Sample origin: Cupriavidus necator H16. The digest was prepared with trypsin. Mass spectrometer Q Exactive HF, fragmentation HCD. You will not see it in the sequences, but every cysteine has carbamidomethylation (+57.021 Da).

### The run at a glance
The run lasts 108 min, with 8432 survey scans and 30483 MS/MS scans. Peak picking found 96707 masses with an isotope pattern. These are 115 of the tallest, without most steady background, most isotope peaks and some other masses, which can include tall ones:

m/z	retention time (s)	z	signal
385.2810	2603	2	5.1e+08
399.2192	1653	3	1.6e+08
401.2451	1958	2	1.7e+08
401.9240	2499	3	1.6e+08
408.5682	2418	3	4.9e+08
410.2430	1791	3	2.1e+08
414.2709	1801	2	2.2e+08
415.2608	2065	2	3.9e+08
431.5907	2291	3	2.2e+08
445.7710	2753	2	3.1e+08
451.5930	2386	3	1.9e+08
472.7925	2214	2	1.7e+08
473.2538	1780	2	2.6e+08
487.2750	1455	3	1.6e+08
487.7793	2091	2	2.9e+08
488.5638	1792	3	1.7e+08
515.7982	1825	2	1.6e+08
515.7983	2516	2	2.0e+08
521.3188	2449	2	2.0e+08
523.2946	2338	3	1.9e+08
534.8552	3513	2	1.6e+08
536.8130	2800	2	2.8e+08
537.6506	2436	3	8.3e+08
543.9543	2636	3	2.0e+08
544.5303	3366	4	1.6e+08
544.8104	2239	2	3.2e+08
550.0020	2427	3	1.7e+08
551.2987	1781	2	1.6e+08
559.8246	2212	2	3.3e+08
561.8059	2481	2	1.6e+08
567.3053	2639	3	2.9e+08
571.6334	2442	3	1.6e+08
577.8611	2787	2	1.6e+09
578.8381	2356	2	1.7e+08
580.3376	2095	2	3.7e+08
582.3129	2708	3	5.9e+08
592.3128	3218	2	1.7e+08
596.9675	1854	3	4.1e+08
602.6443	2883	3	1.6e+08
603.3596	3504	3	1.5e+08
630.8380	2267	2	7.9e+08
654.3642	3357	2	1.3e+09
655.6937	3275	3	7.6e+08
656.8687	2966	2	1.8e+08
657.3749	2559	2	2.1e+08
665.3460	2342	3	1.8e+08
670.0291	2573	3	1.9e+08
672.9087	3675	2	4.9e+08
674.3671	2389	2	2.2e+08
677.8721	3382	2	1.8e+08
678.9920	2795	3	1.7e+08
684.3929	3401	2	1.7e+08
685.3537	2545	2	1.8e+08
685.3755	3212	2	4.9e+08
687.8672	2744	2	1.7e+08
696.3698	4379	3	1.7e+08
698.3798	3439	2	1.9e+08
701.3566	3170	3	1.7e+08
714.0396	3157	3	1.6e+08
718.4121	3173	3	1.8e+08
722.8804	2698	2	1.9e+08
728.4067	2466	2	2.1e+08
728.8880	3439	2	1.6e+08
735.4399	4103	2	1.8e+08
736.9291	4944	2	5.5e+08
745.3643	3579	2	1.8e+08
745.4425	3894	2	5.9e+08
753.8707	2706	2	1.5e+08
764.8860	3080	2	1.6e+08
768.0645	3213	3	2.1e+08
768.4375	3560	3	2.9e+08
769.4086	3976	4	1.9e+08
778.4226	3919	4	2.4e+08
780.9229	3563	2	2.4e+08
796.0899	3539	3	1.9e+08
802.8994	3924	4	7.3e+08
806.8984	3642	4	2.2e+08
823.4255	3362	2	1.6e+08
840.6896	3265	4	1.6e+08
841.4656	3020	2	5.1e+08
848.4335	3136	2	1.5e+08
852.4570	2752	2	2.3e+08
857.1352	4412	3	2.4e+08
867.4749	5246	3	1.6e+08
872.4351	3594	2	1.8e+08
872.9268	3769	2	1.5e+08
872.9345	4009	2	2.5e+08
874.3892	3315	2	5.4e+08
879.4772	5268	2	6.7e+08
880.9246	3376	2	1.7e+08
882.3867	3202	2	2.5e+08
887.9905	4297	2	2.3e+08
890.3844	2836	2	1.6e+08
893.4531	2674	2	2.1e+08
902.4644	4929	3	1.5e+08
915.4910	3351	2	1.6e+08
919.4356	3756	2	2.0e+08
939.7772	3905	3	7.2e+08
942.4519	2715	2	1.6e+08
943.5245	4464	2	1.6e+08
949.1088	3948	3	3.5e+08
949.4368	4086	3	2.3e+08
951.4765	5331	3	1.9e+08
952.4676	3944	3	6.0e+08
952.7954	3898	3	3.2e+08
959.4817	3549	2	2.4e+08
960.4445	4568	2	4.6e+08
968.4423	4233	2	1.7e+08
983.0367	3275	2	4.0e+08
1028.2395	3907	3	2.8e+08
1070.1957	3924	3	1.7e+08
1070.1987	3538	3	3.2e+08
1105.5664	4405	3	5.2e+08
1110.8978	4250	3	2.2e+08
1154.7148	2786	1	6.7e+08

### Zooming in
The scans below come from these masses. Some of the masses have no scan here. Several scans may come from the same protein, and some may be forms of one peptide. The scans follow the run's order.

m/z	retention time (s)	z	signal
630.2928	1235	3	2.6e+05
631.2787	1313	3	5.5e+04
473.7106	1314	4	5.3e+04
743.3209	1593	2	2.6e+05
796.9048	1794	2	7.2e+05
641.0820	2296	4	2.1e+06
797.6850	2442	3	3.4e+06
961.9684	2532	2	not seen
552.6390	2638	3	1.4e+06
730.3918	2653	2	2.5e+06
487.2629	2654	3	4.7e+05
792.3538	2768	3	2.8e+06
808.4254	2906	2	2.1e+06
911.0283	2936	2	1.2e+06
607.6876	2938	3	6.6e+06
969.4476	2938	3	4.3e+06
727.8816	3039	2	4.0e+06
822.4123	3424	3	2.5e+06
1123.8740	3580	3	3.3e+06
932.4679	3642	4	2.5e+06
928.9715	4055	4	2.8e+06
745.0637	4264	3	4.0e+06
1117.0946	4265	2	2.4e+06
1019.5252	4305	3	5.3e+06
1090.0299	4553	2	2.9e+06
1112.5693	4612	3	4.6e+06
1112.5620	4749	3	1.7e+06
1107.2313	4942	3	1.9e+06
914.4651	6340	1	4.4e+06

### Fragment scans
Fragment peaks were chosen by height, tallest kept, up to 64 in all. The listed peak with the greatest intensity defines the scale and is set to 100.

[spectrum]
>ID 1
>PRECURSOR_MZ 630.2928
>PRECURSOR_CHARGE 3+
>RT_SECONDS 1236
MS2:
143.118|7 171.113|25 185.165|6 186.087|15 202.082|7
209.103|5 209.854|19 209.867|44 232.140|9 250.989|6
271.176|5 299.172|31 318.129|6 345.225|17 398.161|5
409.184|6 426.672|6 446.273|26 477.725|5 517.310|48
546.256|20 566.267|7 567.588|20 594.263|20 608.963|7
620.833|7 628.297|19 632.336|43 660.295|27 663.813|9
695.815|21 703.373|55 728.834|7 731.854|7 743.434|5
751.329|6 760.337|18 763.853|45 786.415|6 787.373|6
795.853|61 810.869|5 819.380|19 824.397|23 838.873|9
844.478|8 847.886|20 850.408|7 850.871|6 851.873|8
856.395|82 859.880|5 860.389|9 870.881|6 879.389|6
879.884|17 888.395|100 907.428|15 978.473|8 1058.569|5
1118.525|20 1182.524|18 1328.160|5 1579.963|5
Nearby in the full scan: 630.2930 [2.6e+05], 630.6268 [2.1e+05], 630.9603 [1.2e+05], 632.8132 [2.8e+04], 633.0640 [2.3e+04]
Annotated peaks: 232.140 y2 | 345.225 y3 | 446.273 y4 | 517.310 y5 | 632.336 y6 | 703.373 y7 | 850.408 y8 | 907.428 y9 | 978.473 y10 | 1182.524 y12 | 660.295 y13 2+ | 695.815 y14 2+ | 760.337 y15 2+ | 795.853 y16 2+ | 859.880 y17 2+ | 888.395 y18 2+ | 171.113 b2 | 299.172 b3 | 786.415 y8-CH4SO | 1118.525 y12-CH4SO | 628.297 y13-CH4SO 2+ | 663.813 y14-CH4SO 2+ | 751.329 y15-H2O 2+ | 763.853 y16-CH4SO 2+ | 850.871 y17-H2O 2+ | 856.395 y18-CH4SO 2+ | 879.389 y18-H2O 2+ | 879.884 y18-NH3 2+ | 143.118 a2 | 271.176 a3 | 608.963 precursor-CH4SO 3+ | 186.087 int. GQ | 209.103 int. AH | 409.184 int. AEAH | 860.389 y17 2+ M+1
Sequences that fit: {"IGQAEAHGM[+15.9949]AGM[+15.9949]ADATLGR": "99%"}
Source protein: Alpha/beta fold hydrolase (H16_A0147, Q0KFC2)

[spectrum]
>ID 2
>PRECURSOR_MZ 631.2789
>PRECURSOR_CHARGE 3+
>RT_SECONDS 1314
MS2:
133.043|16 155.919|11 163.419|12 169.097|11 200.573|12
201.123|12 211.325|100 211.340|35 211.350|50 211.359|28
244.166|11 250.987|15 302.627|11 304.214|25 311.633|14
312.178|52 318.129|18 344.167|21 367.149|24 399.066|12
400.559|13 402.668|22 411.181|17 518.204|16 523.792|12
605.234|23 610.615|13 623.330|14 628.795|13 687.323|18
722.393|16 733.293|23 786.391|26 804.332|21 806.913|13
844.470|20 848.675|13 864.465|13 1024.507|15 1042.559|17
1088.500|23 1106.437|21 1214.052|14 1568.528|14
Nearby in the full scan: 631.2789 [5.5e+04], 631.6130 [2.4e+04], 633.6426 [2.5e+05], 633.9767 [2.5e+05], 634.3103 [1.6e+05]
Annotated peaks: 312.178 y2 | 687.323 y5 | 344.167 y5 2+ | 786.391 y6 | 1088.500 y9 | 605.234 b5 | 733.293 b6 | 367.149 b6 2+ | 804.332 b7 | 402.668 b7 2+ | 518.204 b9 2+ | 1106.437 b10 | 623.330 y5-CH4SO | 722.393 y6-CH4SO | 864.465 y8-CH4SO | 133.043 imm(C(cam))
Sequences that fit: {"RDDAM[+15.9949]QACAAVM[+15.9949]LDHR": "90%"}
Source protein: Metallophosphoesterase (H16_A0708, Q0KDR5)

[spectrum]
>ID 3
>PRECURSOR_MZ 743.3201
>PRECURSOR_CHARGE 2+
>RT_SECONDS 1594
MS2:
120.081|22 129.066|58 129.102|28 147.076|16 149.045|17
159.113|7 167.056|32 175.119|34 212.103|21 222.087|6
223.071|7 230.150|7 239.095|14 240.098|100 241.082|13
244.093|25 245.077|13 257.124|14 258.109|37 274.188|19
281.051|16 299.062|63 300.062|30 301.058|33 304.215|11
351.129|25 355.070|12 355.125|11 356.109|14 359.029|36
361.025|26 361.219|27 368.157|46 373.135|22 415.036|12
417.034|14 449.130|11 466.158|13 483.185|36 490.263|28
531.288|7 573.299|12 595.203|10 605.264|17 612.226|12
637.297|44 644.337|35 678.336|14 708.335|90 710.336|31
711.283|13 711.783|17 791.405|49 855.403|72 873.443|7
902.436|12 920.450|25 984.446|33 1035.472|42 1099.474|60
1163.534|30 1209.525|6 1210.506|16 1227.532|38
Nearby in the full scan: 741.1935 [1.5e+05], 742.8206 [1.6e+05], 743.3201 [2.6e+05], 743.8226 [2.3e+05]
Annotated peaks: nothing assigned
Sequences that fit: unknown

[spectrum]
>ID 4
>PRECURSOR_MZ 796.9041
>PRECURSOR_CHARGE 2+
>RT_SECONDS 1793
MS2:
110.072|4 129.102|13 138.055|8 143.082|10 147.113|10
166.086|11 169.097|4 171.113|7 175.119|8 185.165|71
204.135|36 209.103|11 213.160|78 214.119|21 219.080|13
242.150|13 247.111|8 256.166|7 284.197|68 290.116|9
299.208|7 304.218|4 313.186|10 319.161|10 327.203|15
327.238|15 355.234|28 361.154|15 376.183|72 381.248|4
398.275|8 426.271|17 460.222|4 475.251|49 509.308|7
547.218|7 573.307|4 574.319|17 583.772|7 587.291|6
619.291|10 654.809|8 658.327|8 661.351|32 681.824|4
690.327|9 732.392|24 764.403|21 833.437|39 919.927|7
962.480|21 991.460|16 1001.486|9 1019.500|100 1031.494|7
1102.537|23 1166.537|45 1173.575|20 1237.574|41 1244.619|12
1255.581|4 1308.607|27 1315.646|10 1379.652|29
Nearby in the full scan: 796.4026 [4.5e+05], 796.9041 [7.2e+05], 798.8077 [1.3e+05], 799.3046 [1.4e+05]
Annotated peaks: 147.113 y1 | 204.135 y2 | 319.161 y3 | 376.183 y4 | 475.251 y5 | 574.319 y6 | 661.351 y7 | 732.392 y8 | 833.437 y9 | 962.480 y10 | 1019.500 y11 | 1166.537 y12 | 583.772 y12 2+ | 1237.574 y13 | 619.291 y13 2+ | 1308.607 y14 | 654.809 y14 2+ | 1379.652 y15 | 690.327 y15 2+ | 213.160 b2 | 284.197 b3 | 355.234 b4 | 426.271 b5 | 573.307 b6 | 129.102 y1-H2O | 1001.486 y11-H2O | 1102.537 y12-CH4SO | 1173.575 y13-CH4SO | 587.291 y13-CH4SO 2+ | 1244.619 y14-CH4SO | 1315.646 y15-CH4SO | 658.327 y15-CH4SO 2+ | 509.308 b6-CH4SO | 185.165 a2 | 327.238 a4 | 398.275 a5 | 764.403 precursor-CH4SO 2+ | 143.082 int. AA | 171.113 int. VA | 214.119 int. AAA | 219.080 int. AM[+15.9949] | 242.150 int. VAA | 256.166 int. VVG | 290.116 int. AAM[+15.9949] | 313.186 int. VAAA | 361.154 int. AAAM[+15.9949]
Sequences that fit: {"LVAAAM[+15.9949]GETASVVGDGK with an M+1 precursor": "99%"}
Source protein: Cyanophycin synthetase (cphA', Q0KDJ9)

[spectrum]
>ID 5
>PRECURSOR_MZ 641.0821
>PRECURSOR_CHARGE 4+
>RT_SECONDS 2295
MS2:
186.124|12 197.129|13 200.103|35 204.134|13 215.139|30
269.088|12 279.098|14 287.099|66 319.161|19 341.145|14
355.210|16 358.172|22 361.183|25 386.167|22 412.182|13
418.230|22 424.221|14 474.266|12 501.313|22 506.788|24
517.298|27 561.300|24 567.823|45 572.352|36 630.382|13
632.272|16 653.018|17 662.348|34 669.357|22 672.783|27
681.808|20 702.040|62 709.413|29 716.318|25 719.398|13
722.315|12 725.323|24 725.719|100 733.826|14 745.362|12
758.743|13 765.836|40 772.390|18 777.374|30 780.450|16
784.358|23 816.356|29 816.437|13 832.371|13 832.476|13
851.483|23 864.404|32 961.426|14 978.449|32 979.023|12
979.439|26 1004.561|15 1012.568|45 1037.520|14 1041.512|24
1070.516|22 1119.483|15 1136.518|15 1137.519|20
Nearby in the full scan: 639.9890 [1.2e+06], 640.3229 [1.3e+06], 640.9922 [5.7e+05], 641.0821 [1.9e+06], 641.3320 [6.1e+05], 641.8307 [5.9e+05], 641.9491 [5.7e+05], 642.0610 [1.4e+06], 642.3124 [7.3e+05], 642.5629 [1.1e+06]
Annotated peaks: 501.313 y5 | 572.352 y6 | 709.413 y7 | 355.210 y7 2+ | 780.450 y8 | 851.483 y9 | 567.823 y12 2+ | 979.023 y19 2+ | 653.018 y19 3+ | 702.040 y20 3+ | 725.719 y21 3+ | 758.743 y22 3+ | 287.099 b3 | 386.167 b4 | 772.390 b23 3+ | 269.088 b3-H2O | 358.172 a4
Sequences that fit: {"N[+0.9840]GNVAFDVTDRVHPSVAAHAALAAR with an M+1 precursor": "75%", "NGN[+0.9840]VAFDVTDRVHPSVAAHAALAAR with an M+1 precursor": "15%"}
Source protein: Cyanophycin synthetase (cphA', Q0KDJ9)

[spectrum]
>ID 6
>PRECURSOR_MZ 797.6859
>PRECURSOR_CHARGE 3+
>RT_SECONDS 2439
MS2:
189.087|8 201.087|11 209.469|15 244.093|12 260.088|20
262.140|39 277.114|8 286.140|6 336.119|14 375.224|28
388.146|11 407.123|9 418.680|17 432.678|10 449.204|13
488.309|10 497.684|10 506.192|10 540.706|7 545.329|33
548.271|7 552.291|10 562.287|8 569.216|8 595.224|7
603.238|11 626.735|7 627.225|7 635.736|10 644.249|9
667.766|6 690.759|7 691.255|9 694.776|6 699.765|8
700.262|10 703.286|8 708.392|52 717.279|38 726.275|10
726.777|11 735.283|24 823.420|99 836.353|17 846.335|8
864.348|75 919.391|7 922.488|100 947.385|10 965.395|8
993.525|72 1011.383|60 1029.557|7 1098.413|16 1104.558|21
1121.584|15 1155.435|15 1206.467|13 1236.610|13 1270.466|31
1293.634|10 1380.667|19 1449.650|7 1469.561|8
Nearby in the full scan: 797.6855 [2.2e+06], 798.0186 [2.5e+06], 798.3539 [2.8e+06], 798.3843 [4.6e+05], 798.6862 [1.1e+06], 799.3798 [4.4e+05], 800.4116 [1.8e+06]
Annotated peaks: 262.140 y2 | 375.224 y3 | 488.309 y4 | 545.329 y5 | 708.392 y6 | 823.420 y7 | 922.488 y8 | 993.525 y9 | 1121.584 y10 | 1236.610 y11 | 1293.634 y12 | 1380.667 y13 | 603.238 b5 | 717.279 b6 | 864.348 b7 | 432.678 b7 2+ | 1011.383 b8 | 506.192 b8 2+ | 1098.413 b9 | 1155.435 b10 | 1270.466 b11 | 635.736 b11 2+ | 699.765 b12 2+ | 1469.561 b13 | 735.283 b13 2+ | 1104.558 y10-NH3 | 552.291 y10-H2O 2+ | 846.335 b7-H2O | 947.385 b8-CH4SO | 497.684 b8-NH3 2+ | 540.706 b9-H2O 2+ | 569.216 b10-H2O 2+ | 1206.467 b11-CH4SO | 626.735 b11-H2O 2+ | 627.225 b11-NH3 2+ | 690.759 b12-H2O 2+ | 691.255 b12-NH3 2+ | 726.275 b13-H2O 2+ | 726.777 b13-NH3 2+ | 189.087 a2 | 836.353 a7 | 244.093 int. DQ | 260.088 int. SGD | 286.140 int. AVD | 336.119 int. DYG | 388.146 int. SGDQ | 407.123 int. M[+15.9949]SGD | 449.204 int. AVDY | 700.262 b12 2+ M+1
Sequences that fit: {"DTDRDNFM[+15.9949]SGDQAVDYGLIDK": "99%"}
Source protein: ATP-dependent Clp protease proteolytic subunit (clpP, Q0KBK4)

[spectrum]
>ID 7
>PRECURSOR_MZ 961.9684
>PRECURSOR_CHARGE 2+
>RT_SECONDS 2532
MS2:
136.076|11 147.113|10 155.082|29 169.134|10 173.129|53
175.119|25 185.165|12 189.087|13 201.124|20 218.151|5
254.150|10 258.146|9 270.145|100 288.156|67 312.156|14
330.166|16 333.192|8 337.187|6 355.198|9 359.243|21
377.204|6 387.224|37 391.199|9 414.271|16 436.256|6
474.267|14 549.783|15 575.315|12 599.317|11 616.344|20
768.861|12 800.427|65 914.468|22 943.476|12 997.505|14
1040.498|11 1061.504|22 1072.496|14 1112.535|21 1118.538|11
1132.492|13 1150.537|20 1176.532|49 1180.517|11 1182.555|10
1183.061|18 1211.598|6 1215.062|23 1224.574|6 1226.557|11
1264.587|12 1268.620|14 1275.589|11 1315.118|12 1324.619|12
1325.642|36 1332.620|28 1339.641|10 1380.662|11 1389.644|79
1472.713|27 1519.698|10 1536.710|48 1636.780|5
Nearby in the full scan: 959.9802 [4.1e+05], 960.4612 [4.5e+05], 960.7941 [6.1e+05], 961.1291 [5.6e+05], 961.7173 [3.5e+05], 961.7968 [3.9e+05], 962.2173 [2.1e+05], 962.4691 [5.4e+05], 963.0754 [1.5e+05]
Annotated peaks: 175.119 y1 | 359.243 y3 | 474.267 y4 | 575.315 y5 | 800.427 y7 | 914.468 y8 | 1061.504 y9 | 1176.532 y10 | 1332.620 y12 | 1389.644 y13 | 1536.710 y14 | 768.861 y14 2+ | 189.087 b2 | 288.156 b3 | 387.224 b4 | 997.505 y9-CH4SO | 1112.535 y10-CH4SO | 1211.598 y11-CH4SO | 1268.620 y12-CH4SO | 1325.642 y13-CH4SO | 1472.713 y14-CH4SO | 1519.698 y14-NH3 | 270.145 b3-H2O | 173.129 int. TV-CO | 201.124 int. TV
Sequences that fit: {"STVVFGGVDM[+15.9949]NPQTDALR": "99%"}
Source protein: DEAD-box ATP-dependent RNA helicase RhpA (rhlE2, Q0K875)

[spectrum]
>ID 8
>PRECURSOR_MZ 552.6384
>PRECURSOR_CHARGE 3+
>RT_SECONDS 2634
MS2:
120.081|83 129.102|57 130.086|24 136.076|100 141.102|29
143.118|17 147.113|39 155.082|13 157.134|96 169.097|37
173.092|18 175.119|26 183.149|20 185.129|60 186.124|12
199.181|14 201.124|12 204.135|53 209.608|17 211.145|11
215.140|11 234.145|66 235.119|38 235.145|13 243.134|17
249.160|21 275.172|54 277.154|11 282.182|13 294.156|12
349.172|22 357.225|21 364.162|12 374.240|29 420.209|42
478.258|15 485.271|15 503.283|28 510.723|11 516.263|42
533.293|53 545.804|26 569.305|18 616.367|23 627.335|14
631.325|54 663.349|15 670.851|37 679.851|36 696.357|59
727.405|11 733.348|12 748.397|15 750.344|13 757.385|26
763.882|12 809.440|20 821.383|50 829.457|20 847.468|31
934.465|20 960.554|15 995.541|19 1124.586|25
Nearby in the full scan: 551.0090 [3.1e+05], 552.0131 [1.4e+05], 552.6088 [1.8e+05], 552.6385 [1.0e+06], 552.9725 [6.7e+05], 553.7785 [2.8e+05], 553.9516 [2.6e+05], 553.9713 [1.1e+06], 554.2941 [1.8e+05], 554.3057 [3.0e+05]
Annotated peaks: 147.113 y1 | 234.145 y2 | 349.172 y3 | 420.209 y4 | 533.293 y5 | 696.357 y6 | 809.440 y7 | 995.541 y9 | 1124.586 y10 | 631.325 y11 2+ | 679.851 y12 2+ | 185.129 b2 | 748.397 b7 | 847.468 b8 | 960.554 b9 | 129.102 y1-H2O | 130.086 y1-NH3 | 516.263 y5-NH3 | 670.851 y12-H2O 2+ | 829.457 b8-H2O | 157.134 a2 | 183.149 int. LP-CO | 211.145 int. LP | 235.119 int. PH | 249.160 int. LY-CO | 277.154 int. LY | 364.162 int. PHE | 663.349 int. PHESVL | 136.076 imm(Y)
Sequences that fit: {"ALLPHESVLYLADSK": "99%"}
Source protein: Glutamate racemase (murI, Q0K8Q5)

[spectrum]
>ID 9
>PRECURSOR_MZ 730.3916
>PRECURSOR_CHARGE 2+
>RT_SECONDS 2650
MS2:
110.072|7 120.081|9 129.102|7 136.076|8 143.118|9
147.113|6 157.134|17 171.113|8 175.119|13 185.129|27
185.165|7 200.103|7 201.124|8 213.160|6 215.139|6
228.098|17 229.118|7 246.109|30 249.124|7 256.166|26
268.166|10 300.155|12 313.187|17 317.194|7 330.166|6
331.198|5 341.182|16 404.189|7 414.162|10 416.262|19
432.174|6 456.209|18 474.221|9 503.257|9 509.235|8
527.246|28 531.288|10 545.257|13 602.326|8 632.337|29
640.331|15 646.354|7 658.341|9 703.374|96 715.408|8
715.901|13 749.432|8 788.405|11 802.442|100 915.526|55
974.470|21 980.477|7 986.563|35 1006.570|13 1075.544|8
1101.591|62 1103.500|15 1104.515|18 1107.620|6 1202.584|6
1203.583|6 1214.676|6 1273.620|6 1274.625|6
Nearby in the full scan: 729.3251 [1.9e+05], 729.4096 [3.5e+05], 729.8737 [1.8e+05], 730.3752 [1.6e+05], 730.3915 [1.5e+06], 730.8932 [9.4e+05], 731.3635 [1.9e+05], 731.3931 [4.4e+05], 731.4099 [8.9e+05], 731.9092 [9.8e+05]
Annotated peaks: 175.119 y1 | 317.194 y3 | 416.262 y4 | 531.288 y5 | 632.337 y6 | 703.374 y7 | 802.442 y8 | 915.526 y9 | 986.563 y10 | 1101.591 y11 | 1214.676 y12 | 246.109 b3 | 474.221 b5 | 545.257 b6 | 658.341 b7 | 228.098 b3-H2O | 341.182 b4-H2O | 456.209 b5-H2O | 527.246 b6-H2O | 640.331 b7-H2O | 143.118 int. VA-CO | 157.134 int. AL-CO | 171.113 int. VA | 185.129 int. AL | 185.165 int. LV-CO | 201.124 int. ID-CO | 213.160 int. LV | 215.139 int. TI | 229.118 int. ID | 300.155 int. IDA | 330.166 int. TID
Sequences that fit: {"SGTIDALVATDVAAR": "99%"}
Source protein: DEAD-box ATP-dependent RNA helicase RhpA (rhlE2, Q0K875)

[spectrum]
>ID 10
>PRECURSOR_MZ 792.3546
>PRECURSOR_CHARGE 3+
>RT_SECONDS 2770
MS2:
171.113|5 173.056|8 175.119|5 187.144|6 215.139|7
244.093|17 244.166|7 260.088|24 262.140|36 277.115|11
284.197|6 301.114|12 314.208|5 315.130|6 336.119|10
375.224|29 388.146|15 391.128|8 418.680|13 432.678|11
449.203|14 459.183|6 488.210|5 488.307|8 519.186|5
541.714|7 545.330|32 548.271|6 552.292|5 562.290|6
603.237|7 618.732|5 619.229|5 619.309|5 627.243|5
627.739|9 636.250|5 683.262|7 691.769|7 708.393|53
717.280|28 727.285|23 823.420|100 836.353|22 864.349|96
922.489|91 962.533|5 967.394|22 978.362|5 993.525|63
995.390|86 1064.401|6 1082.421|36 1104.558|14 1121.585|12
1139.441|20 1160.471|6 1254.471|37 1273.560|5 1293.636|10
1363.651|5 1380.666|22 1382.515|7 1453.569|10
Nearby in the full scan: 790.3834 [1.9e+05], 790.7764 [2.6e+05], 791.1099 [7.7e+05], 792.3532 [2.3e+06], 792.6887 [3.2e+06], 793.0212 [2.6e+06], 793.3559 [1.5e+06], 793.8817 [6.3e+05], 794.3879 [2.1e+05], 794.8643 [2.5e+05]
Against scan 6, this peptide measures about 15.99 Da lighter. Shared peaks include scan 6's y5, y6, y7, y8, y9, y10, y12 and y13. Shifted by that mass, divided by the ion's charge: scan 6's b8 to 995.390, b9 to 1082.421, b10 to 1139.441, b11 to 1254.471, b11 2+ to 627.739.
Annotated peaks: 262.140 y2 | 375.224 y3 | 488.307 y4 | 545.330 y5 | 708.393 y6 | 823.420 y7 | 922.489 y8 | 993.525 y9 | 1121.585 y10 | 1293.636 y12 | 1380.666 y13 | 488.210 b4 | 603.237 b5 | 717.280 b6 | 864.349 b7 | 432.678 b7 2+ | 995.390 b8 | 1082.421 b9 | 541.714 b9 2+ | 1139.441 b10 | 1254.471 b11 | 627.739 b11 2+ | 691.769 b12 2+ | 1453.569 b13 | 727.285 b13 2+ | 1104.558 y10-NH3 | 552.292 y10-H2O 2+ | 978.362 b8-NH3 | 1064.401 b9-H2O | 618.732 b11-H2O 2+ | 619.229 b11-NH3 2+ | 836.353 a7 | 967.394 a8 | 171.113 int. AV | 173.056 int. GD | 244.093 int. DQ | 260.088 int. SGD | 284.197 int. GLI | 301.114 int. GDQ | 315.130 int. DQA | 336.119 int. DYG | 388.146 int. SGDQ | 391.128 int. MSGD | 449.203 int. AVDY
Sequences that fit: {"DTDRDNFMSGDQAVDYGLIDK": "99%"}
Source protein: ATP-dependent Clp protease proteolytic subunit (clpP, Q0KBK4)

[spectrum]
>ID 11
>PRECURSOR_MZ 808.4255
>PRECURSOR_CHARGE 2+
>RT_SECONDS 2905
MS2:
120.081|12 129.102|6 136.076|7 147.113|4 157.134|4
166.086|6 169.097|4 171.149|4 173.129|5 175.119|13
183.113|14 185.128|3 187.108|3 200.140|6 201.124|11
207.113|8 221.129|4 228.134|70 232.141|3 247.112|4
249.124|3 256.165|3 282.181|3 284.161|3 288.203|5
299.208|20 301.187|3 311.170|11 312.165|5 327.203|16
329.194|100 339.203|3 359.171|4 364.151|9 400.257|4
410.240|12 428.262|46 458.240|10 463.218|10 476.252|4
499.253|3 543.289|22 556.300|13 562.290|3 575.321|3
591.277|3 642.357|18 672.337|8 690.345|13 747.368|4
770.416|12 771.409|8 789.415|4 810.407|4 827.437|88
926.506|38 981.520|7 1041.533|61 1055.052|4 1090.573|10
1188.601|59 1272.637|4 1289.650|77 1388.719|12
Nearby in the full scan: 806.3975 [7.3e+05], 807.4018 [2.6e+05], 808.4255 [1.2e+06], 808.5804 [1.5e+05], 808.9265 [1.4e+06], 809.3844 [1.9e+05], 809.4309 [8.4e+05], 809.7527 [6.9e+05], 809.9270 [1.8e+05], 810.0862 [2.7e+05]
Annotated peaks: 175.119 y1 | 232.141 y2 | 329.194 y3 | 428.262 y4 | 543.289 y5 | 642.357 y6 | 770.416 y7 | 827.437 y8 | 926.506 y9 | 1041.533 y10 | 1289.650 y12 | 1388.719 y13 | 228.134 b3 | 327.203 b4 | 575.321 b6 | 690.345 b7 | 789.415 b8 | 1188.601 b12 | 312.165 y3-NH3 | 810.407 y8-NH3 | 410.240 b5-H2O | 672.337 b7-H2O | 771.409 b8-H2O | 200.140 a3 | 299.208 a4 | 173.129 int. VT-CO | 183.113 int. VT-H2O | 201.124 int. VT | 221.129 int. TF-CO | 249.124 int. TF | 256.165 int. GVV | 364.151 int. TFD | 463.218 int. VTFD | 120.081 imm(F)
Sequences that fit: {"AGVVTFDVGQVDVPGR": "99%"}
Source protein: Cyanophycin synthetase (cphA', Q0KDJ9)

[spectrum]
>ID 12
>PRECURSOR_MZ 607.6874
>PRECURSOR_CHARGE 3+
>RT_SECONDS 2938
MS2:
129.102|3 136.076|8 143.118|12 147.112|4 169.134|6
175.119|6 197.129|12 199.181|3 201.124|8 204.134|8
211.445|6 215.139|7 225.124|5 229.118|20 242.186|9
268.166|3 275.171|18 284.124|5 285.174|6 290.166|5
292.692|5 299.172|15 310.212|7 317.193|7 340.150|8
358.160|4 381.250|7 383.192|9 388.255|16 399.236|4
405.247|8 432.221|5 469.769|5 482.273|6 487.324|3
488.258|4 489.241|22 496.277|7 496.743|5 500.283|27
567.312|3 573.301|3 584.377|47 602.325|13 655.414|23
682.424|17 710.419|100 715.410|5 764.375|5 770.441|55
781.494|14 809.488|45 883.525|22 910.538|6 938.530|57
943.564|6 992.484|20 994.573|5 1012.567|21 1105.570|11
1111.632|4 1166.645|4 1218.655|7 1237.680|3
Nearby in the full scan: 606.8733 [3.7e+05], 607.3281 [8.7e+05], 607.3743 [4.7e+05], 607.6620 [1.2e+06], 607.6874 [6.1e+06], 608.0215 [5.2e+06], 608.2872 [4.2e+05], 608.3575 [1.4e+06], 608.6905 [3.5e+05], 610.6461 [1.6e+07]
Annotated peaks: 147.112 y1 | 204.134 y2 | 275.171 y3 | 388.255 y4 | 487.324 y5 | 584.377 y6 | 292.692 y6 2+ | 655.414 y7 | 770.441 y8 | 883.525 y9 | 1012.567 y10 | 1111.632 y11 | 399.236 b3 | 500.283 b4 | 299.172 b5 2+ | 710.419 b6 | 809.488 b7 | 405.247 b7 2+ | 938.530 b8 | 469.769 b8 2+ | 1166.645 b10 | 1237.680 b11 | 129.102 y1-H2O | 482.273 b4-H2O | 290.166 b5-H2O 2+ | 682.424 a6 | 781.494 a7 | 910.538 a8 | 169.134 int. PV-CO | 197.129 int. PV | 201.124 int. VE-CO | 229.118 int. VE | 268.166 int. APV | 284.124 int. DAP | 310.212 int. PLV | 340.150 int. ELD-H2O | 358.160 int. ELD | 381.250 int. APVI | 383.192 int. DAPV
Sequences that fit: {"RIETPLVELDAPVIAGK": "99%"}
Source protein: Uracil phosphoribosyltransferase (upp, Q0KD57)
Looks chimeric with: FYRPAEVELLIGNAAR/3 at m/z 607.00, with 175.119 y1 | 317.193 y3 | 488.258 y5 | 764.375 b6 | 992.484 b8 | 1105.570 b9 | 1218.655 b10

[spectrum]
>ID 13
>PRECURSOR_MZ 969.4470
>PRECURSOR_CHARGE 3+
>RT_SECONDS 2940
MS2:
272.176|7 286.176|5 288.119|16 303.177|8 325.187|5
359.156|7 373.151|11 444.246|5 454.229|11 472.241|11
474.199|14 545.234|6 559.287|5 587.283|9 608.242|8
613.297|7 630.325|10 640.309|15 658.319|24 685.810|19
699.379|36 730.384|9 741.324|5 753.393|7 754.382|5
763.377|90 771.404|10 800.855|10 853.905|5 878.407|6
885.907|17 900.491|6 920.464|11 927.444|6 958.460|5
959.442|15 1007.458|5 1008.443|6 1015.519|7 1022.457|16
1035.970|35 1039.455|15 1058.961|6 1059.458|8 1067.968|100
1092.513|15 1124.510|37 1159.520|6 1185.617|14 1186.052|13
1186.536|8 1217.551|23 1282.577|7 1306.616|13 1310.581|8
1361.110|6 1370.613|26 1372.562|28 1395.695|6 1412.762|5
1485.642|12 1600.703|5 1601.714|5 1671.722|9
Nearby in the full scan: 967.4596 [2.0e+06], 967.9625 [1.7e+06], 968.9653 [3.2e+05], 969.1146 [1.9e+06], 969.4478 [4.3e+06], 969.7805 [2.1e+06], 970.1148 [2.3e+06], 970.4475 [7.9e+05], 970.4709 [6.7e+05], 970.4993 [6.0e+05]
Annotated peaks: nothing assigned
Sequences that fit: unidentified

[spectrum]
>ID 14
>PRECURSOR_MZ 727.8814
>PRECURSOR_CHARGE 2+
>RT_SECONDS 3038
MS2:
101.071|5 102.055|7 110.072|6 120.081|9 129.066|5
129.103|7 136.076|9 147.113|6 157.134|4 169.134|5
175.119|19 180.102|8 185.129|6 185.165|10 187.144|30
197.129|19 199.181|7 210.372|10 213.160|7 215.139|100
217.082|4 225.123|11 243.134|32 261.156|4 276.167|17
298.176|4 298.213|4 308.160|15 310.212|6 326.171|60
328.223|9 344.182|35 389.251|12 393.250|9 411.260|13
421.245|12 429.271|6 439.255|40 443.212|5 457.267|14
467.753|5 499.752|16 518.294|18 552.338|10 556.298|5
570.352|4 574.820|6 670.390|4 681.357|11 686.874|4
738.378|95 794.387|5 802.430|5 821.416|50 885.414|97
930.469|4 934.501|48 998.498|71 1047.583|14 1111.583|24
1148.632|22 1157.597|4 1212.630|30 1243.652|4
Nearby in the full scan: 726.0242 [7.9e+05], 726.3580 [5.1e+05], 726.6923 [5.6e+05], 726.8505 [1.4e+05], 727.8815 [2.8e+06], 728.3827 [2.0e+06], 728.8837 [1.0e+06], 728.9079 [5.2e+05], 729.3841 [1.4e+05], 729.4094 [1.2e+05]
Annotated peaks: 175.119 y1 | 276.167 y2 | 389.251 y3 | 518.294 y4 | 681.357 y5 | 738.378 y6 | 885.414 y7 | 443.212 y7 2+ | 998.498 y8 | 499.752 y8 2+ | 1111.583 y9 | 556.298 y9 2+ | 1212.630 y10 | 243.134 b2 | 344.182 b3 | 457.267 b4 | 570.352 b5 | 821.416 y7-CH4SO | 934.501 y8-CH4SO | 467.753 y8-CH4SO 2+ | 1047.583 y9-CH4SO | 1148.632 y10-CH4SO | 225.123 b2-H2O | 326.171 b3-H2O | 439.255 b4-H2O | 552.338 b5-H2O | 102.055 a1 | 215.139 a2 | 429.271 a4 | 310.212 int. ITL-H2O | 328.223 int. ITL | 136.076 imm(Y)
Sequences that fit: {"EITLLM[+15.9949]GYEITR": "99%"}
Source protein: Uracil phosphoribosyltransferase (upp, Q0KD57)

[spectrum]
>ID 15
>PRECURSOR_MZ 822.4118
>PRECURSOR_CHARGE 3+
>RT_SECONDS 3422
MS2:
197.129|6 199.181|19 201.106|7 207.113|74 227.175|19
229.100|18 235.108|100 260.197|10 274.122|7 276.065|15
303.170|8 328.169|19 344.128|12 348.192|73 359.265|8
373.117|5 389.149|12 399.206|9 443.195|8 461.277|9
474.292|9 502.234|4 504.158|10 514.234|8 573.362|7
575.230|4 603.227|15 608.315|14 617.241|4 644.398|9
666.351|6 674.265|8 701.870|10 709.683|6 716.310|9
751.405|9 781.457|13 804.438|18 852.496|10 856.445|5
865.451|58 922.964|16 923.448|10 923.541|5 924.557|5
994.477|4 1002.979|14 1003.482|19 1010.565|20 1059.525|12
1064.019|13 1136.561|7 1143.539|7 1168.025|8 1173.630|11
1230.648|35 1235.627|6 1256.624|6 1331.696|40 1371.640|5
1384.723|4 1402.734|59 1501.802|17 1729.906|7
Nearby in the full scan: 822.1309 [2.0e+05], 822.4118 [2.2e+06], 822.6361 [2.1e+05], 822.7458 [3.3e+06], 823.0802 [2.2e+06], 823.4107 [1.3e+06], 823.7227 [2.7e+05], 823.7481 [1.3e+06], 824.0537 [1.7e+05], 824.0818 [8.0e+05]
Annotated peaks: 260.197 y2 | 359.265 y3 | 474.292 y4 | 573.362 y5 | 644.398 y6 | 781.457 y7 | 852.496 y8 | 1010.565 y10 | 1173.630 y11 | 1230.648 y12 | 1331.696 y13 | 666.351 y13 2+ | 1402.734 y14 | 701.870 y14 2+ | 1501.802 y15 | 751.405 y15 2+ | 1729.906 y17 | 865.451 y17 2+ | 922.964 y18 2+ | 1002.979 y19 2+ | 1059.525 y20 2+ | 235.108 b2 | 348.192 b3 | 461.277 b4 | 1384.723 y14-H2O | 856.445 y17-H2O 2+ | 207.113 a2 | 199.181 int. IL-CO | 201.106 int. PM-CO | 227.175 int. IL | 229.100 int. PM | 274.122 int. LC | 276.065 int. CD | 328.169 int. PMV | 344.128 int. DPM | 373.117 int. CDP | 389.149 int. LCD | 399.206 int. PMVA | 443.195 int. DPMV | 502.234 int. ILCD | 504.158 int. CDPM | 1003.482 y19 2+ M+1
Sequences that fit: {"SFILCDPMVATGYSAAHAVDVLK": "99%"}
Source protein: Uracil phosphoribosyltransferase (upp, Q0KD57)

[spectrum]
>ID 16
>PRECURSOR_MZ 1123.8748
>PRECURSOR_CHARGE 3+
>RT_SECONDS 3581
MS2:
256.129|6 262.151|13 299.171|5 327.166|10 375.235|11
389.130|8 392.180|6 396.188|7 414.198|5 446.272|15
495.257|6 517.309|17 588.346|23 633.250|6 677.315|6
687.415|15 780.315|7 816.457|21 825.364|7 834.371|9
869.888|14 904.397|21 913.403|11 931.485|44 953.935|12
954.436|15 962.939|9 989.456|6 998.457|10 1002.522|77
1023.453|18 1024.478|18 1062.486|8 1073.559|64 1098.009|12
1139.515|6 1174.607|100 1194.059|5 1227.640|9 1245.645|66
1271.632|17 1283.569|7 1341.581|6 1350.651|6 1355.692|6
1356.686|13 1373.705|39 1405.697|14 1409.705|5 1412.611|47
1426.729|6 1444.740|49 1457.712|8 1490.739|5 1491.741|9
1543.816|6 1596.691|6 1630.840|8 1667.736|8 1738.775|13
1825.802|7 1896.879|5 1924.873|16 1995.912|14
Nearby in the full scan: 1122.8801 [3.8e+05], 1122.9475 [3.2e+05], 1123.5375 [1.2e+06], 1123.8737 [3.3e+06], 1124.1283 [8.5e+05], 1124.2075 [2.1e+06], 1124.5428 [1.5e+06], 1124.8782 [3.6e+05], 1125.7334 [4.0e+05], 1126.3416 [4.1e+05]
Annotated peaks: 262.151 y2 | 375.235 y3 | 446.272 y4 | 517.309 y5 | 588.346 y6 | 687.415 y7 | 816.457 y8 | 931.485 y9 | 1002.522 y10 | 1073.559 y11 | 1174.607 y12 | 1245.645 y13 | 1373.705 y14 | 1444.740 y15 | 1543.816 y16 | 1630.840 y17 | 1490.739 y29 2+ | 389.130 b4 | 633.250 b6 | 780.315 b7 | 1023.453 b9 | 1283.569 b11 | 1412.611 b12 | 1596.691 b14 | 1667.736 b15 | 834.371 b15 2+ | 1738.775 b16 | 869.888 b16 2+ | 1825.802 b17 | 913.403 b17 2+ | 1924.873 b18 | 962.939 b18 2+ | 1995.912 b19 | 998.457 b19 2+ | 1062.486 b20 2+ | 1098.009 b21 2+ | 1227.640 y13-H2O | 1355.692 y14-H2O | 1356.686 y14-NH3 | 1426.729 y15-H2O | 825.364 b15-H2O 2+ | 904.397 b17-H2O 2+ | 953.935 b18-H2O 2+ | 989.456 b19-H2O 2+ | 1139.515 b22-H2O 2+ | 1896.879 a18 | 256.129 int. PSA | 299.171 int. VAQ | 327.166 int. PSAA | 414.198 int. PSAAS | 954.436 b18-H2O 2+ M+1
Sequences that fit: {"ASDDPFFSRPYEPSAASVAQATAADEVAAALSR with an M+1 precursor": "99%"}
Source protein: DEAD-box ATP-dependent RNA helicase RhpA (rhlE2, Q0K875)

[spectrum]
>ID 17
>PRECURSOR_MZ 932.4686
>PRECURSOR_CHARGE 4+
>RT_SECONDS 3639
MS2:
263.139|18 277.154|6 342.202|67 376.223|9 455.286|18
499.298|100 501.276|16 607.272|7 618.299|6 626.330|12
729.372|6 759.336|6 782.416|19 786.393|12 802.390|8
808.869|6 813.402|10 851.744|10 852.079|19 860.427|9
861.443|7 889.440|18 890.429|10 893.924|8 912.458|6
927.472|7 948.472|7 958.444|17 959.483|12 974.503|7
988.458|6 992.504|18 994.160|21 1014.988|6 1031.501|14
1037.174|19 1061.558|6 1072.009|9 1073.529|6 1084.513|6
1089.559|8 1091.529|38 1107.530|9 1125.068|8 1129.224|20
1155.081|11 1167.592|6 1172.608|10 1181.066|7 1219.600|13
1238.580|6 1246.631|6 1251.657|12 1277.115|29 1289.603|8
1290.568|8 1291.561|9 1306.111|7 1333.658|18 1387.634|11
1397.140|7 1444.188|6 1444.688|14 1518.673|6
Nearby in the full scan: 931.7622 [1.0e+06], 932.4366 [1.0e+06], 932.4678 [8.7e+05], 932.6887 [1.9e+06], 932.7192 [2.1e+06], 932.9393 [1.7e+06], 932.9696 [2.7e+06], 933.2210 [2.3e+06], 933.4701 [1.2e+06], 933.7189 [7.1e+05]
Annotated peaks: 499.298 y4 | 782.416 y7 | 1251.657 y11 | 626.330 y11 2+ | 959.483 y16 2+ | 1155.081 y19 2+ | 1219.600 y20 2+ | 813.402 y20 3+ | 342.202 b3 | 455.286 b4 | 948.472 b8 | 1061.558 b9
Sequences that fit: {"DLILYESNIINEYIDERFPHPQLMPADPVQR with an M+1 precursor": "90%"}
Source protein: Glutathione S-transferase (sspA, Q0K6A8)

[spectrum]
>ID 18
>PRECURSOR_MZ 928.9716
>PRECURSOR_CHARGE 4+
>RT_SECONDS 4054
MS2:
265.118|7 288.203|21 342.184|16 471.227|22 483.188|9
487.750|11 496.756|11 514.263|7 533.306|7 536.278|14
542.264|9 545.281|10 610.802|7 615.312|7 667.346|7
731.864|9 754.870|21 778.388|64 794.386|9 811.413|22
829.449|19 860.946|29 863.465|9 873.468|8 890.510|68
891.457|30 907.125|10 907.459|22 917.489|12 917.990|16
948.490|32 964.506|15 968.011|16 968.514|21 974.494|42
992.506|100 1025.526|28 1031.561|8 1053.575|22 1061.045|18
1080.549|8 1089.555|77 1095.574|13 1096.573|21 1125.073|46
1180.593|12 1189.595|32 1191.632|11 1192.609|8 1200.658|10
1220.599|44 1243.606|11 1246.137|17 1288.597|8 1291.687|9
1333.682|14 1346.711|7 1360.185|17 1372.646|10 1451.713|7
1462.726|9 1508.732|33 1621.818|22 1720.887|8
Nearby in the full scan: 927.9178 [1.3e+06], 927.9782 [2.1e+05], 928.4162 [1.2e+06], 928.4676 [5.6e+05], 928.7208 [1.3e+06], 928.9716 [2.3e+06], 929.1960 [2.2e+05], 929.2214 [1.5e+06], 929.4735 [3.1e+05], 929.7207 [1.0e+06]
Annotated peaks: 288.203 y2 | 533.306 y5 | 890.510 y8 | 1053.575 y9 | 1291.687 y11 | 1451.713 y12 | 1508.732 y13 | 754.870 y13 2+ | 1621.818 y14 | 811.413 y14 2+ | 1720.887 y15 | 860.946 y15 2+ | 917.489 y16 2+ | 968.011 y17 2+ | 1025.526 y18 2+ | 1061.045 y19 2+ | 1125.073 y21 2+ | 1189.595 y22 2+ | 1246.137 y23 2+ | 1360.185 y25 2+ | 907.125 y25 3+ | 514.263 b4 | 615.312 b5 | 891.457 b7 | 992.506 b8 | 496.756 b8 2+ | 1089.555 b9 | 545.281 b9 2+ | 1220.599 b10 | 610.802 b10 2+ | 1333.682 b11 | 667.346 b11 2+ | 1462.726 b12 | 731.864 b12 2+ | 1080.549 y20-H2O 2+ | 1180.593 y22-H2O 2+ | 974.494 b8-H2O | 487.750 b8-H2O 2+ | 536.278 b9-H2O 2+ | 863.465 a7 | 964.506 a8 | 1192.609 a10 | 265.118 int. TY | 342.184 int. PML | 471.227 int. PMLE | 542.264 int. PMLEA | 907.459 y25 3+ M+1 | 917.990 y16 2+ M+1 | 968.514 y17 2+ M+1
Sequences that fit: {"ERLDTYLTPMLEAGADTLVLGCTHYPFLSGTIR with an M+2 precursor": "99%"}
Source protein: Glutamate racemase (murI, Q0K8Q5)

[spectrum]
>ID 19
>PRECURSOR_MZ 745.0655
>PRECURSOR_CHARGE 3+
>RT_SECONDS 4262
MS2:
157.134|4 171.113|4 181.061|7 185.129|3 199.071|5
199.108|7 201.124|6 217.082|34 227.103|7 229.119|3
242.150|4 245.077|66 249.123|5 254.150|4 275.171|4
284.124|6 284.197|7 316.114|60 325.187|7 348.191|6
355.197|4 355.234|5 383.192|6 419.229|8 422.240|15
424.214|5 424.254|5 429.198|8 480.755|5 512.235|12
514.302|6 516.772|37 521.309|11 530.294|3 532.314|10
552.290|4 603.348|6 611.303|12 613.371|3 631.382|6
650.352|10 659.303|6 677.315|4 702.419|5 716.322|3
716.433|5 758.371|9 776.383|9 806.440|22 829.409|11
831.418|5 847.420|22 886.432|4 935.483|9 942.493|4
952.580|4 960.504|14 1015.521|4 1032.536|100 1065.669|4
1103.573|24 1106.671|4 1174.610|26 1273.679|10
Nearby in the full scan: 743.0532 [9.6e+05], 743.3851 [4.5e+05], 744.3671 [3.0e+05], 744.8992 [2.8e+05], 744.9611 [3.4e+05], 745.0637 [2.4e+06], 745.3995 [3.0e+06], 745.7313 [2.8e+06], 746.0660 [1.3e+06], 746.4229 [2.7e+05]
Annotated peaks: 275.171 y2 | 422.240 y3 | 521.309 y4 | 650.352 y5 | 806.440 y7 | 935.483 y8 | 1032.536 y9 | 516.772 y9 2+ | 1103.573 y10 | 552.290 y10 2+ | 1174.610 y11 | 1273.679 y12 | 245.077 b2 | 316.114 b3 | 429.198 b4 | 677.315 b6 | 776.383 b7 | 847.420 b8 | 960.504 b9 | 512.235 b5-H2O | 659.303 b6-H2O | 758.371 b7-H2O | 829.409 b8-H2O | 942.493 b9-H2O | 217.082 a2 | 157.134 int. AI-CO | 171.113 int. VA | 185.129 int. AI | 199.108 int. PE-CO | 201.124 int. VE-CO | 227.103 int. PE | 229.119 int. VE | 242.150 int. VAA | 249.123 int. TF | 284.124 int. PEG | 284.197 int. VAL | 348.191 int. TFV | 355.234 int. ALVA | 383.192 int. PEGV | 419.229 int. TFVA | 611.303 int. PEGVEV
Sequences that fit: {"DEAITFVALVAAPEGVEVFQK": "99%"}
Source protein: Uracil phosphoribosyltransferase (upp, Q0KD57)

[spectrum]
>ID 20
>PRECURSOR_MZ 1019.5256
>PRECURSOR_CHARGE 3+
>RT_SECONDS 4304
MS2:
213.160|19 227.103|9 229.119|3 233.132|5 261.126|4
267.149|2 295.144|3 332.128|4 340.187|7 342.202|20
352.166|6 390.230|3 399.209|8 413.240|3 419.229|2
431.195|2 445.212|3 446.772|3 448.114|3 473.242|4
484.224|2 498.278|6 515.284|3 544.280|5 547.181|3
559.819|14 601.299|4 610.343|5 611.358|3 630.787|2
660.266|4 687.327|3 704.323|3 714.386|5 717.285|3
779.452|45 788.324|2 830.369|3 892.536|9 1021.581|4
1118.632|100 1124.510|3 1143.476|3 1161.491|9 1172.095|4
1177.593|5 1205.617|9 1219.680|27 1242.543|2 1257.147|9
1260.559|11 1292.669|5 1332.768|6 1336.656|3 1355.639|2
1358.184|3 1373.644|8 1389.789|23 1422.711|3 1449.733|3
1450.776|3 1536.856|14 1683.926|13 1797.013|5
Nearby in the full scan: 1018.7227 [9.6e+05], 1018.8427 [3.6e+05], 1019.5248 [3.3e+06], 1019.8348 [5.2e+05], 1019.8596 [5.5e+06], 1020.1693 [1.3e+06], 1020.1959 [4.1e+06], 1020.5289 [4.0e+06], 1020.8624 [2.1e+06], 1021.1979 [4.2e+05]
Annotated peaks: 399.209 y3 | 498.278 y4 | 611.358 y5 | 779.452 y7 | 390.230 y7 2+ | 892.536 y8 | 446.772 y8 2+ | 1021.581 y9 | 1118.632 y10 | 559.819 y10 2+ | 1219.680 y11 | 610.343 y11 2+ | 1332.768 y12 | 1389.789 y13 | 1536.856 y14 | 1683.926 y15 | 1797.013 y16 | 1172.095 y21 2+ | 1257.147 y23 2+ | 1292.669 y24 2+ | 1358.184 y25 2+ | 1422.711 y26 2+ | 213.160 b2 | 342.202 b3 | 473.242 b4 | 544.280 b5 | 601.299 b6 | 714.386 b7 | 1161.491 b11 | 1260.559 b12 | 1373.644 b13 | 1143.476 b11-H2O | 1242.543 b12-H2O | 1355.639 b13-H2O | 227.103 int. PE | 229.119 int. VE | 267.149 int. FF-CO | 295.144 int. FF | 332.128 int. EMA | 340.187 int. PEL | 352.166 int. FFG | 419.229 int. FGLT | 431.195 int. VEMA | 448.114 int. CDGD
Sequences that fit: {"LVEMAGLCDGDVIFFGLTPELPAIVSHR": "99%"}
Source protein: Cyanophycin synthetase (cphA', Q0KDJ9)

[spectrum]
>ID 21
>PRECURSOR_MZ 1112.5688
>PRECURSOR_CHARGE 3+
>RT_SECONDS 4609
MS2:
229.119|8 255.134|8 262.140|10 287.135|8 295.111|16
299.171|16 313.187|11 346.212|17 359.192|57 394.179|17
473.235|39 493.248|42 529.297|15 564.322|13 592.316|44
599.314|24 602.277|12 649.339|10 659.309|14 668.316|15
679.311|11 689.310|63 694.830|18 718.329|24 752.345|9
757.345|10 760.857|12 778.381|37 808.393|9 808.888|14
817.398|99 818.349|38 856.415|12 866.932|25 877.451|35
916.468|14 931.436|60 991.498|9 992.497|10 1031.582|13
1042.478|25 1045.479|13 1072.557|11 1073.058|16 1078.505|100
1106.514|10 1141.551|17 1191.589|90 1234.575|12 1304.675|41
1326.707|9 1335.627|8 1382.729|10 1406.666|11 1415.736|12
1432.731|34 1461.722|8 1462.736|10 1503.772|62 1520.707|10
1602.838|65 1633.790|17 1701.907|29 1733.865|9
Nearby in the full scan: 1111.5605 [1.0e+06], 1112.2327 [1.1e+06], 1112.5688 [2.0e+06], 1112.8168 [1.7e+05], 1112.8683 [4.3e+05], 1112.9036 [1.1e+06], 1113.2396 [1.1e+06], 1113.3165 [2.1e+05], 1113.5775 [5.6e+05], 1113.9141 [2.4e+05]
Annotated peaks: 262.140 y2 | 359.192 y3 | 473.235 y4 | 602.277 y5 | 689.310 y6 | 818.349 y7 | 931.436 y8 | 1078.505 y9 | 1191.589 y10 | 1304.675 y11 | 1432.731 y12 | 1503.772 y13 | 1602.838 y14 | 1701.907 y15 | 346.212 b3 | 493.248 b4 | 592.316 b5 | 649.339 b6 | 778.381 b7 | 877.451 b8 | 991.498 b9 | 1106.514 b10 | 1234.575 b11 | 1335.627 b12 | 1406.666 b13 | 1520.707 b14 | 1633.790 b15 | 564.322 a5 | 229.119 int. EV | 287.135 int. TAN | 295.111 int. FM[+15.9949] | 299.171 int. ANL | 313.187 int. AQL | 394.179 int. VFM[+15.9949] | 992.497 b9 M+1
Sequences that fit: {"VVFM[+15.9949]VGEVNDQTANLVVAQLLFLESENPDK with an M+1 precursor": "99%"}
Source protein: ATP-dependent Clp protease proteolytic subunit (clpP, Q0KBK4)

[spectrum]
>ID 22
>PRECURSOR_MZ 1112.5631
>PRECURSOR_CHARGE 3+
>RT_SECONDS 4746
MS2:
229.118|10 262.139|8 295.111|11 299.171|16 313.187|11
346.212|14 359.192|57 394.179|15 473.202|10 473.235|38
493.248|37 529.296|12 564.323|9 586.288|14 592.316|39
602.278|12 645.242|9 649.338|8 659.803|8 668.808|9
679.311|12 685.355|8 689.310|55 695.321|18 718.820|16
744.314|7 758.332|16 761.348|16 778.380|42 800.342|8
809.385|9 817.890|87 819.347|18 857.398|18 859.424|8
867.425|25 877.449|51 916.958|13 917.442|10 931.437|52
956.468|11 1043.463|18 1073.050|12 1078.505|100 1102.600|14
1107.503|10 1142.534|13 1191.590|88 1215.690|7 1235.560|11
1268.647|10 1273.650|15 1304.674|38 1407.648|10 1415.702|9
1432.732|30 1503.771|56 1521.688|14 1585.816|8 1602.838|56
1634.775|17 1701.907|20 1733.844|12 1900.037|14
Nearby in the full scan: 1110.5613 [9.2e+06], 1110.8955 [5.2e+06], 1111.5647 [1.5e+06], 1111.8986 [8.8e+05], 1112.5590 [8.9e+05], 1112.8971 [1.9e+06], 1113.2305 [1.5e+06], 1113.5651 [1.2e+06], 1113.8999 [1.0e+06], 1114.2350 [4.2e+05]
Annotated peaks: 262.139 y2 | 359.192 y3 | 473.235 y4 | 602.278 y5 | 689.310 y6 | 931.437 y8 | 1078.505 y9 | 1191.590 y10 | 1304.674 y11 | 1432.732 y12 | 1503.771 y13 | 1602.838 y14 | 1701.907 y15 | 346.212 b3 | 493.248 b4 | 592.316 b5 | 649.338 b6 | 778.380 b7 | 877.449 b8 | 1107.503 b10 | 1235.560 b11 | 1407.648 b13 | 1521.688 b14 | 1634.775 b15 | 1733.844 b16 | 800.342 y7-H2O | 1415.702 y12-NH3 | 1585.816 y14-NH3 | 564.323 a5 | 229.118 int. EV | 295.111 int. FM[+15.9949] | 299.171 int. ANL | 313.187 int. AQL | 394.179 int. VFM[+15.9949]
Sequences that fit: {"VVFM[+15.9949]VGEVN[+0.9840]DQTANLVVAQLLFLESENPDK": "95%"}
Source protein: ATP-dependent Clp protease proteolytic subunit (clpP, Q0KBK4)

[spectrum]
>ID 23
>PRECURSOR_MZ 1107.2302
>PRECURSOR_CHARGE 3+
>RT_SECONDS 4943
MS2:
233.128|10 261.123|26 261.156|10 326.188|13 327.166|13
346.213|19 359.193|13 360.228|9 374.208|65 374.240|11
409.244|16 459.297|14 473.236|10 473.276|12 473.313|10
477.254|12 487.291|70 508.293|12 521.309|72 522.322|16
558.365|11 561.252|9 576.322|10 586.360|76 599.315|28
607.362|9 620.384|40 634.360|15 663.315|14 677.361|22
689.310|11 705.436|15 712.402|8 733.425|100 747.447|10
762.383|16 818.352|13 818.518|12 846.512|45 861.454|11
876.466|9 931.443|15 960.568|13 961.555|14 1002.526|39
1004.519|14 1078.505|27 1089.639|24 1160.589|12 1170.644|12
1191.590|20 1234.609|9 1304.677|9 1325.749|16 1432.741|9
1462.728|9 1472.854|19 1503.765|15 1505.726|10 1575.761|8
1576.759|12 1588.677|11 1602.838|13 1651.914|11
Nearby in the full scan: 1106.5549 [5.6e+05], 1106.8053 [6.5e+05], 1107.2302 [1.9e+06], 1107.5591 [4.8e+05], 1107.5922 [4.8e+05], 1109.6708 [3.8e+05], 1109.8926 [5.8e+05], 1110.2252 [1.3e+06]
Annotated peaks: 359.193 y3 | 473.236 y4 | 689.310 y6 | 818.352 y7 | 931.443 y8 | 1078.505 y9 | 1191.590 y10 | 1304.677 y11 | 1432.741 y12 | 1503.765 y13 | 1602.838 y14 | 346.213 b3 | 477.254 b4 | 576.322 b5 | 762.383 b7 | 861.454 b8
Sequences that fit: {"VVFMVGEVNDQTAN[+0.9840]LVVAQLLFLESENPDK": "45%", "VVFMVGEVN[+0.9840]DQTANLVVAQLLFLESENPDK": "35%", "VVFMVGEVNDQ[+0.9840]TANLVVAQLLFLESENPDK": "10%"}
Source protein: ATP-dependent Clp protease proteolytic subunit (clpP, Q0KBK4)

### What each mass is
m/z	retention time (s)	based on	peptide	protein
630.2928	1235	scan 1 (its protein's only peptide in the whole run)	IGQAEAHGM[+15.9949]AGM[+15.9949]ADATLGR	Alpha/beta fold hydrolase (Q0KFC2) (rests on one peptide)
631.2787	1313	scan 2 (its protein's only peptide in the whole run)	RDDAM[+15.9949]QACAAVM[+15.9949]LDHR	Metallophosphoesterase (Q0KDR5) (rests on one peptide)
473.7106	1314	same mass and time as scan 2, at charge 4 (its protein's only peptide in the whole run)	RDDAM[+15.9949]QACAAVM[+15.9949]LDHR	Metallophosphoesterase (Q0KDR5) (rests on one peptide)
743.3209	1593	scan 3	not assigned	-
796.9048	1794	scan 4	LVAAAM[+15.9949]GETASVVGDGK with an M+1 precursor	cphA'
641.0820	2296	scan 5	N[+0.9840]GNVAFDVTDRVHPSVAAHAALAAR with an M+1 precursor (uncertain)	cphA'
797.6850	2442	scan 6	DTDRDNFM[+15.9949]SGDQAVDYGLIDK	clpP
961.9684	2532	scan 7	STVVFGGVDM[+15.9949]NPQTDALR	rhlE2
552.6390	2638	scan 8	ALLPHESVLYLADSK	murI
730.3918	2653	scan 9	SGTIDALVATDVAAR	rhlE2
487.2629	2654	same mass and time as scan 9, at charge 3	SGTIDALVATDVAAR	rhlE2
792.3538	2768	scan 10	DTDRDNFMSGDQAVDYGLIDK	clpP
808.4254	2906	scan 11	AGVVTFDVGQVDVPGR	cphA'
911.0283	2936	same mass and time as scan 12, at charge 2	RIETPLVELDAPVIAGK	upp
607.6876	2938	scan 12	RIETPLVELDAPVIAGK	upp
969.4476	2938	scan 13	not assigned	-
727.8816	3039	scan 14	EITLLM[+15.9949]GYEITR	upp
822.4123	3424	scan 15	SFILCDPMVATGYSAAHAVDVLK	upp
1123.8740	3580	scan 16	ASDDPFFSRPYEPSAASVAQATAADEVAAALSR with an M+1 precursor	rhlE2
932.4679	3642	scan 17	DLILYESNIINEYIDERFPHPQLMPADPVQR with an M+1 precursor	sspA
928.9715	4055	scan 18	ERLDTYLTPMLEAGADTLVLGCTHYPFLSGTIR with an M+2 precursor	murI
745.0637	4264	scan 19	DEAITFVALVAAPEGVEVFQK	upp
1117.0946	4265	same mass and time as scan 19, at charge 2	DEAITFVALVAAPEGVEVFQK	upp
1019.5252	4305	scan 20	LVEMAGLCDGDVIFFGLTPELPAIVSHR	cphA'
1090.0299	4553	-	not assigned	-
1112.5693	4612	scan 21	VVFM[+15.9949]VGEVNDQTANLVVAQLLFLESENPDK with an M+1 precursor	clpP
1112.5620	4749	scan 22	VVFM[+15.9949]VGEVN[+0.9840]DQTANLVVAQLLFLESENPDK	clpP
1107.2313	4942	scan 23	VVFMVGEVNDQTAN[+0.9840]LVVAQLLFLESENPDK (uncertain)	clpP
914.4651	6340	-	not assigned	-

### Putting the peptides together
- Scans 4, 5, 11 and 20: 4 peptides of Cyanophycin synthetase (cphA', Q0KDJ9). These scans cover residues 314-330, 390-414, 620-647 and 712-727 of its 877 residues.
- Scans 6, 10, 21, 22 and 23: 2 peptides of ATP-dependent Clp protease proteolytic subunit (clpP, Q0KBK4). These scans cover residues 51-80 and 190-210 of its 216 residues.
- Scans 7, 9 and 16: 3 peptides of DEAD-box ATP-dependent RNA helicase RhpA (rhlE2, Q0K875). These scans cover residues 145-162, 336-350 and 468-500 of its 520 residues.
- Scans 8 and 18: 2 peptides of Glutamate racemase (murI, Q0K8Q5). These scans cover residues 24-38 and 162-194 of its 269 residues.
- Scans 12, 14, 15 and 19: 4 peptides of Uracil phosphoribosyltransferase (upp, Q0KD57). These scans cover residues 41-52, 60-76, 130-152 and 158-178 of its 216 residues.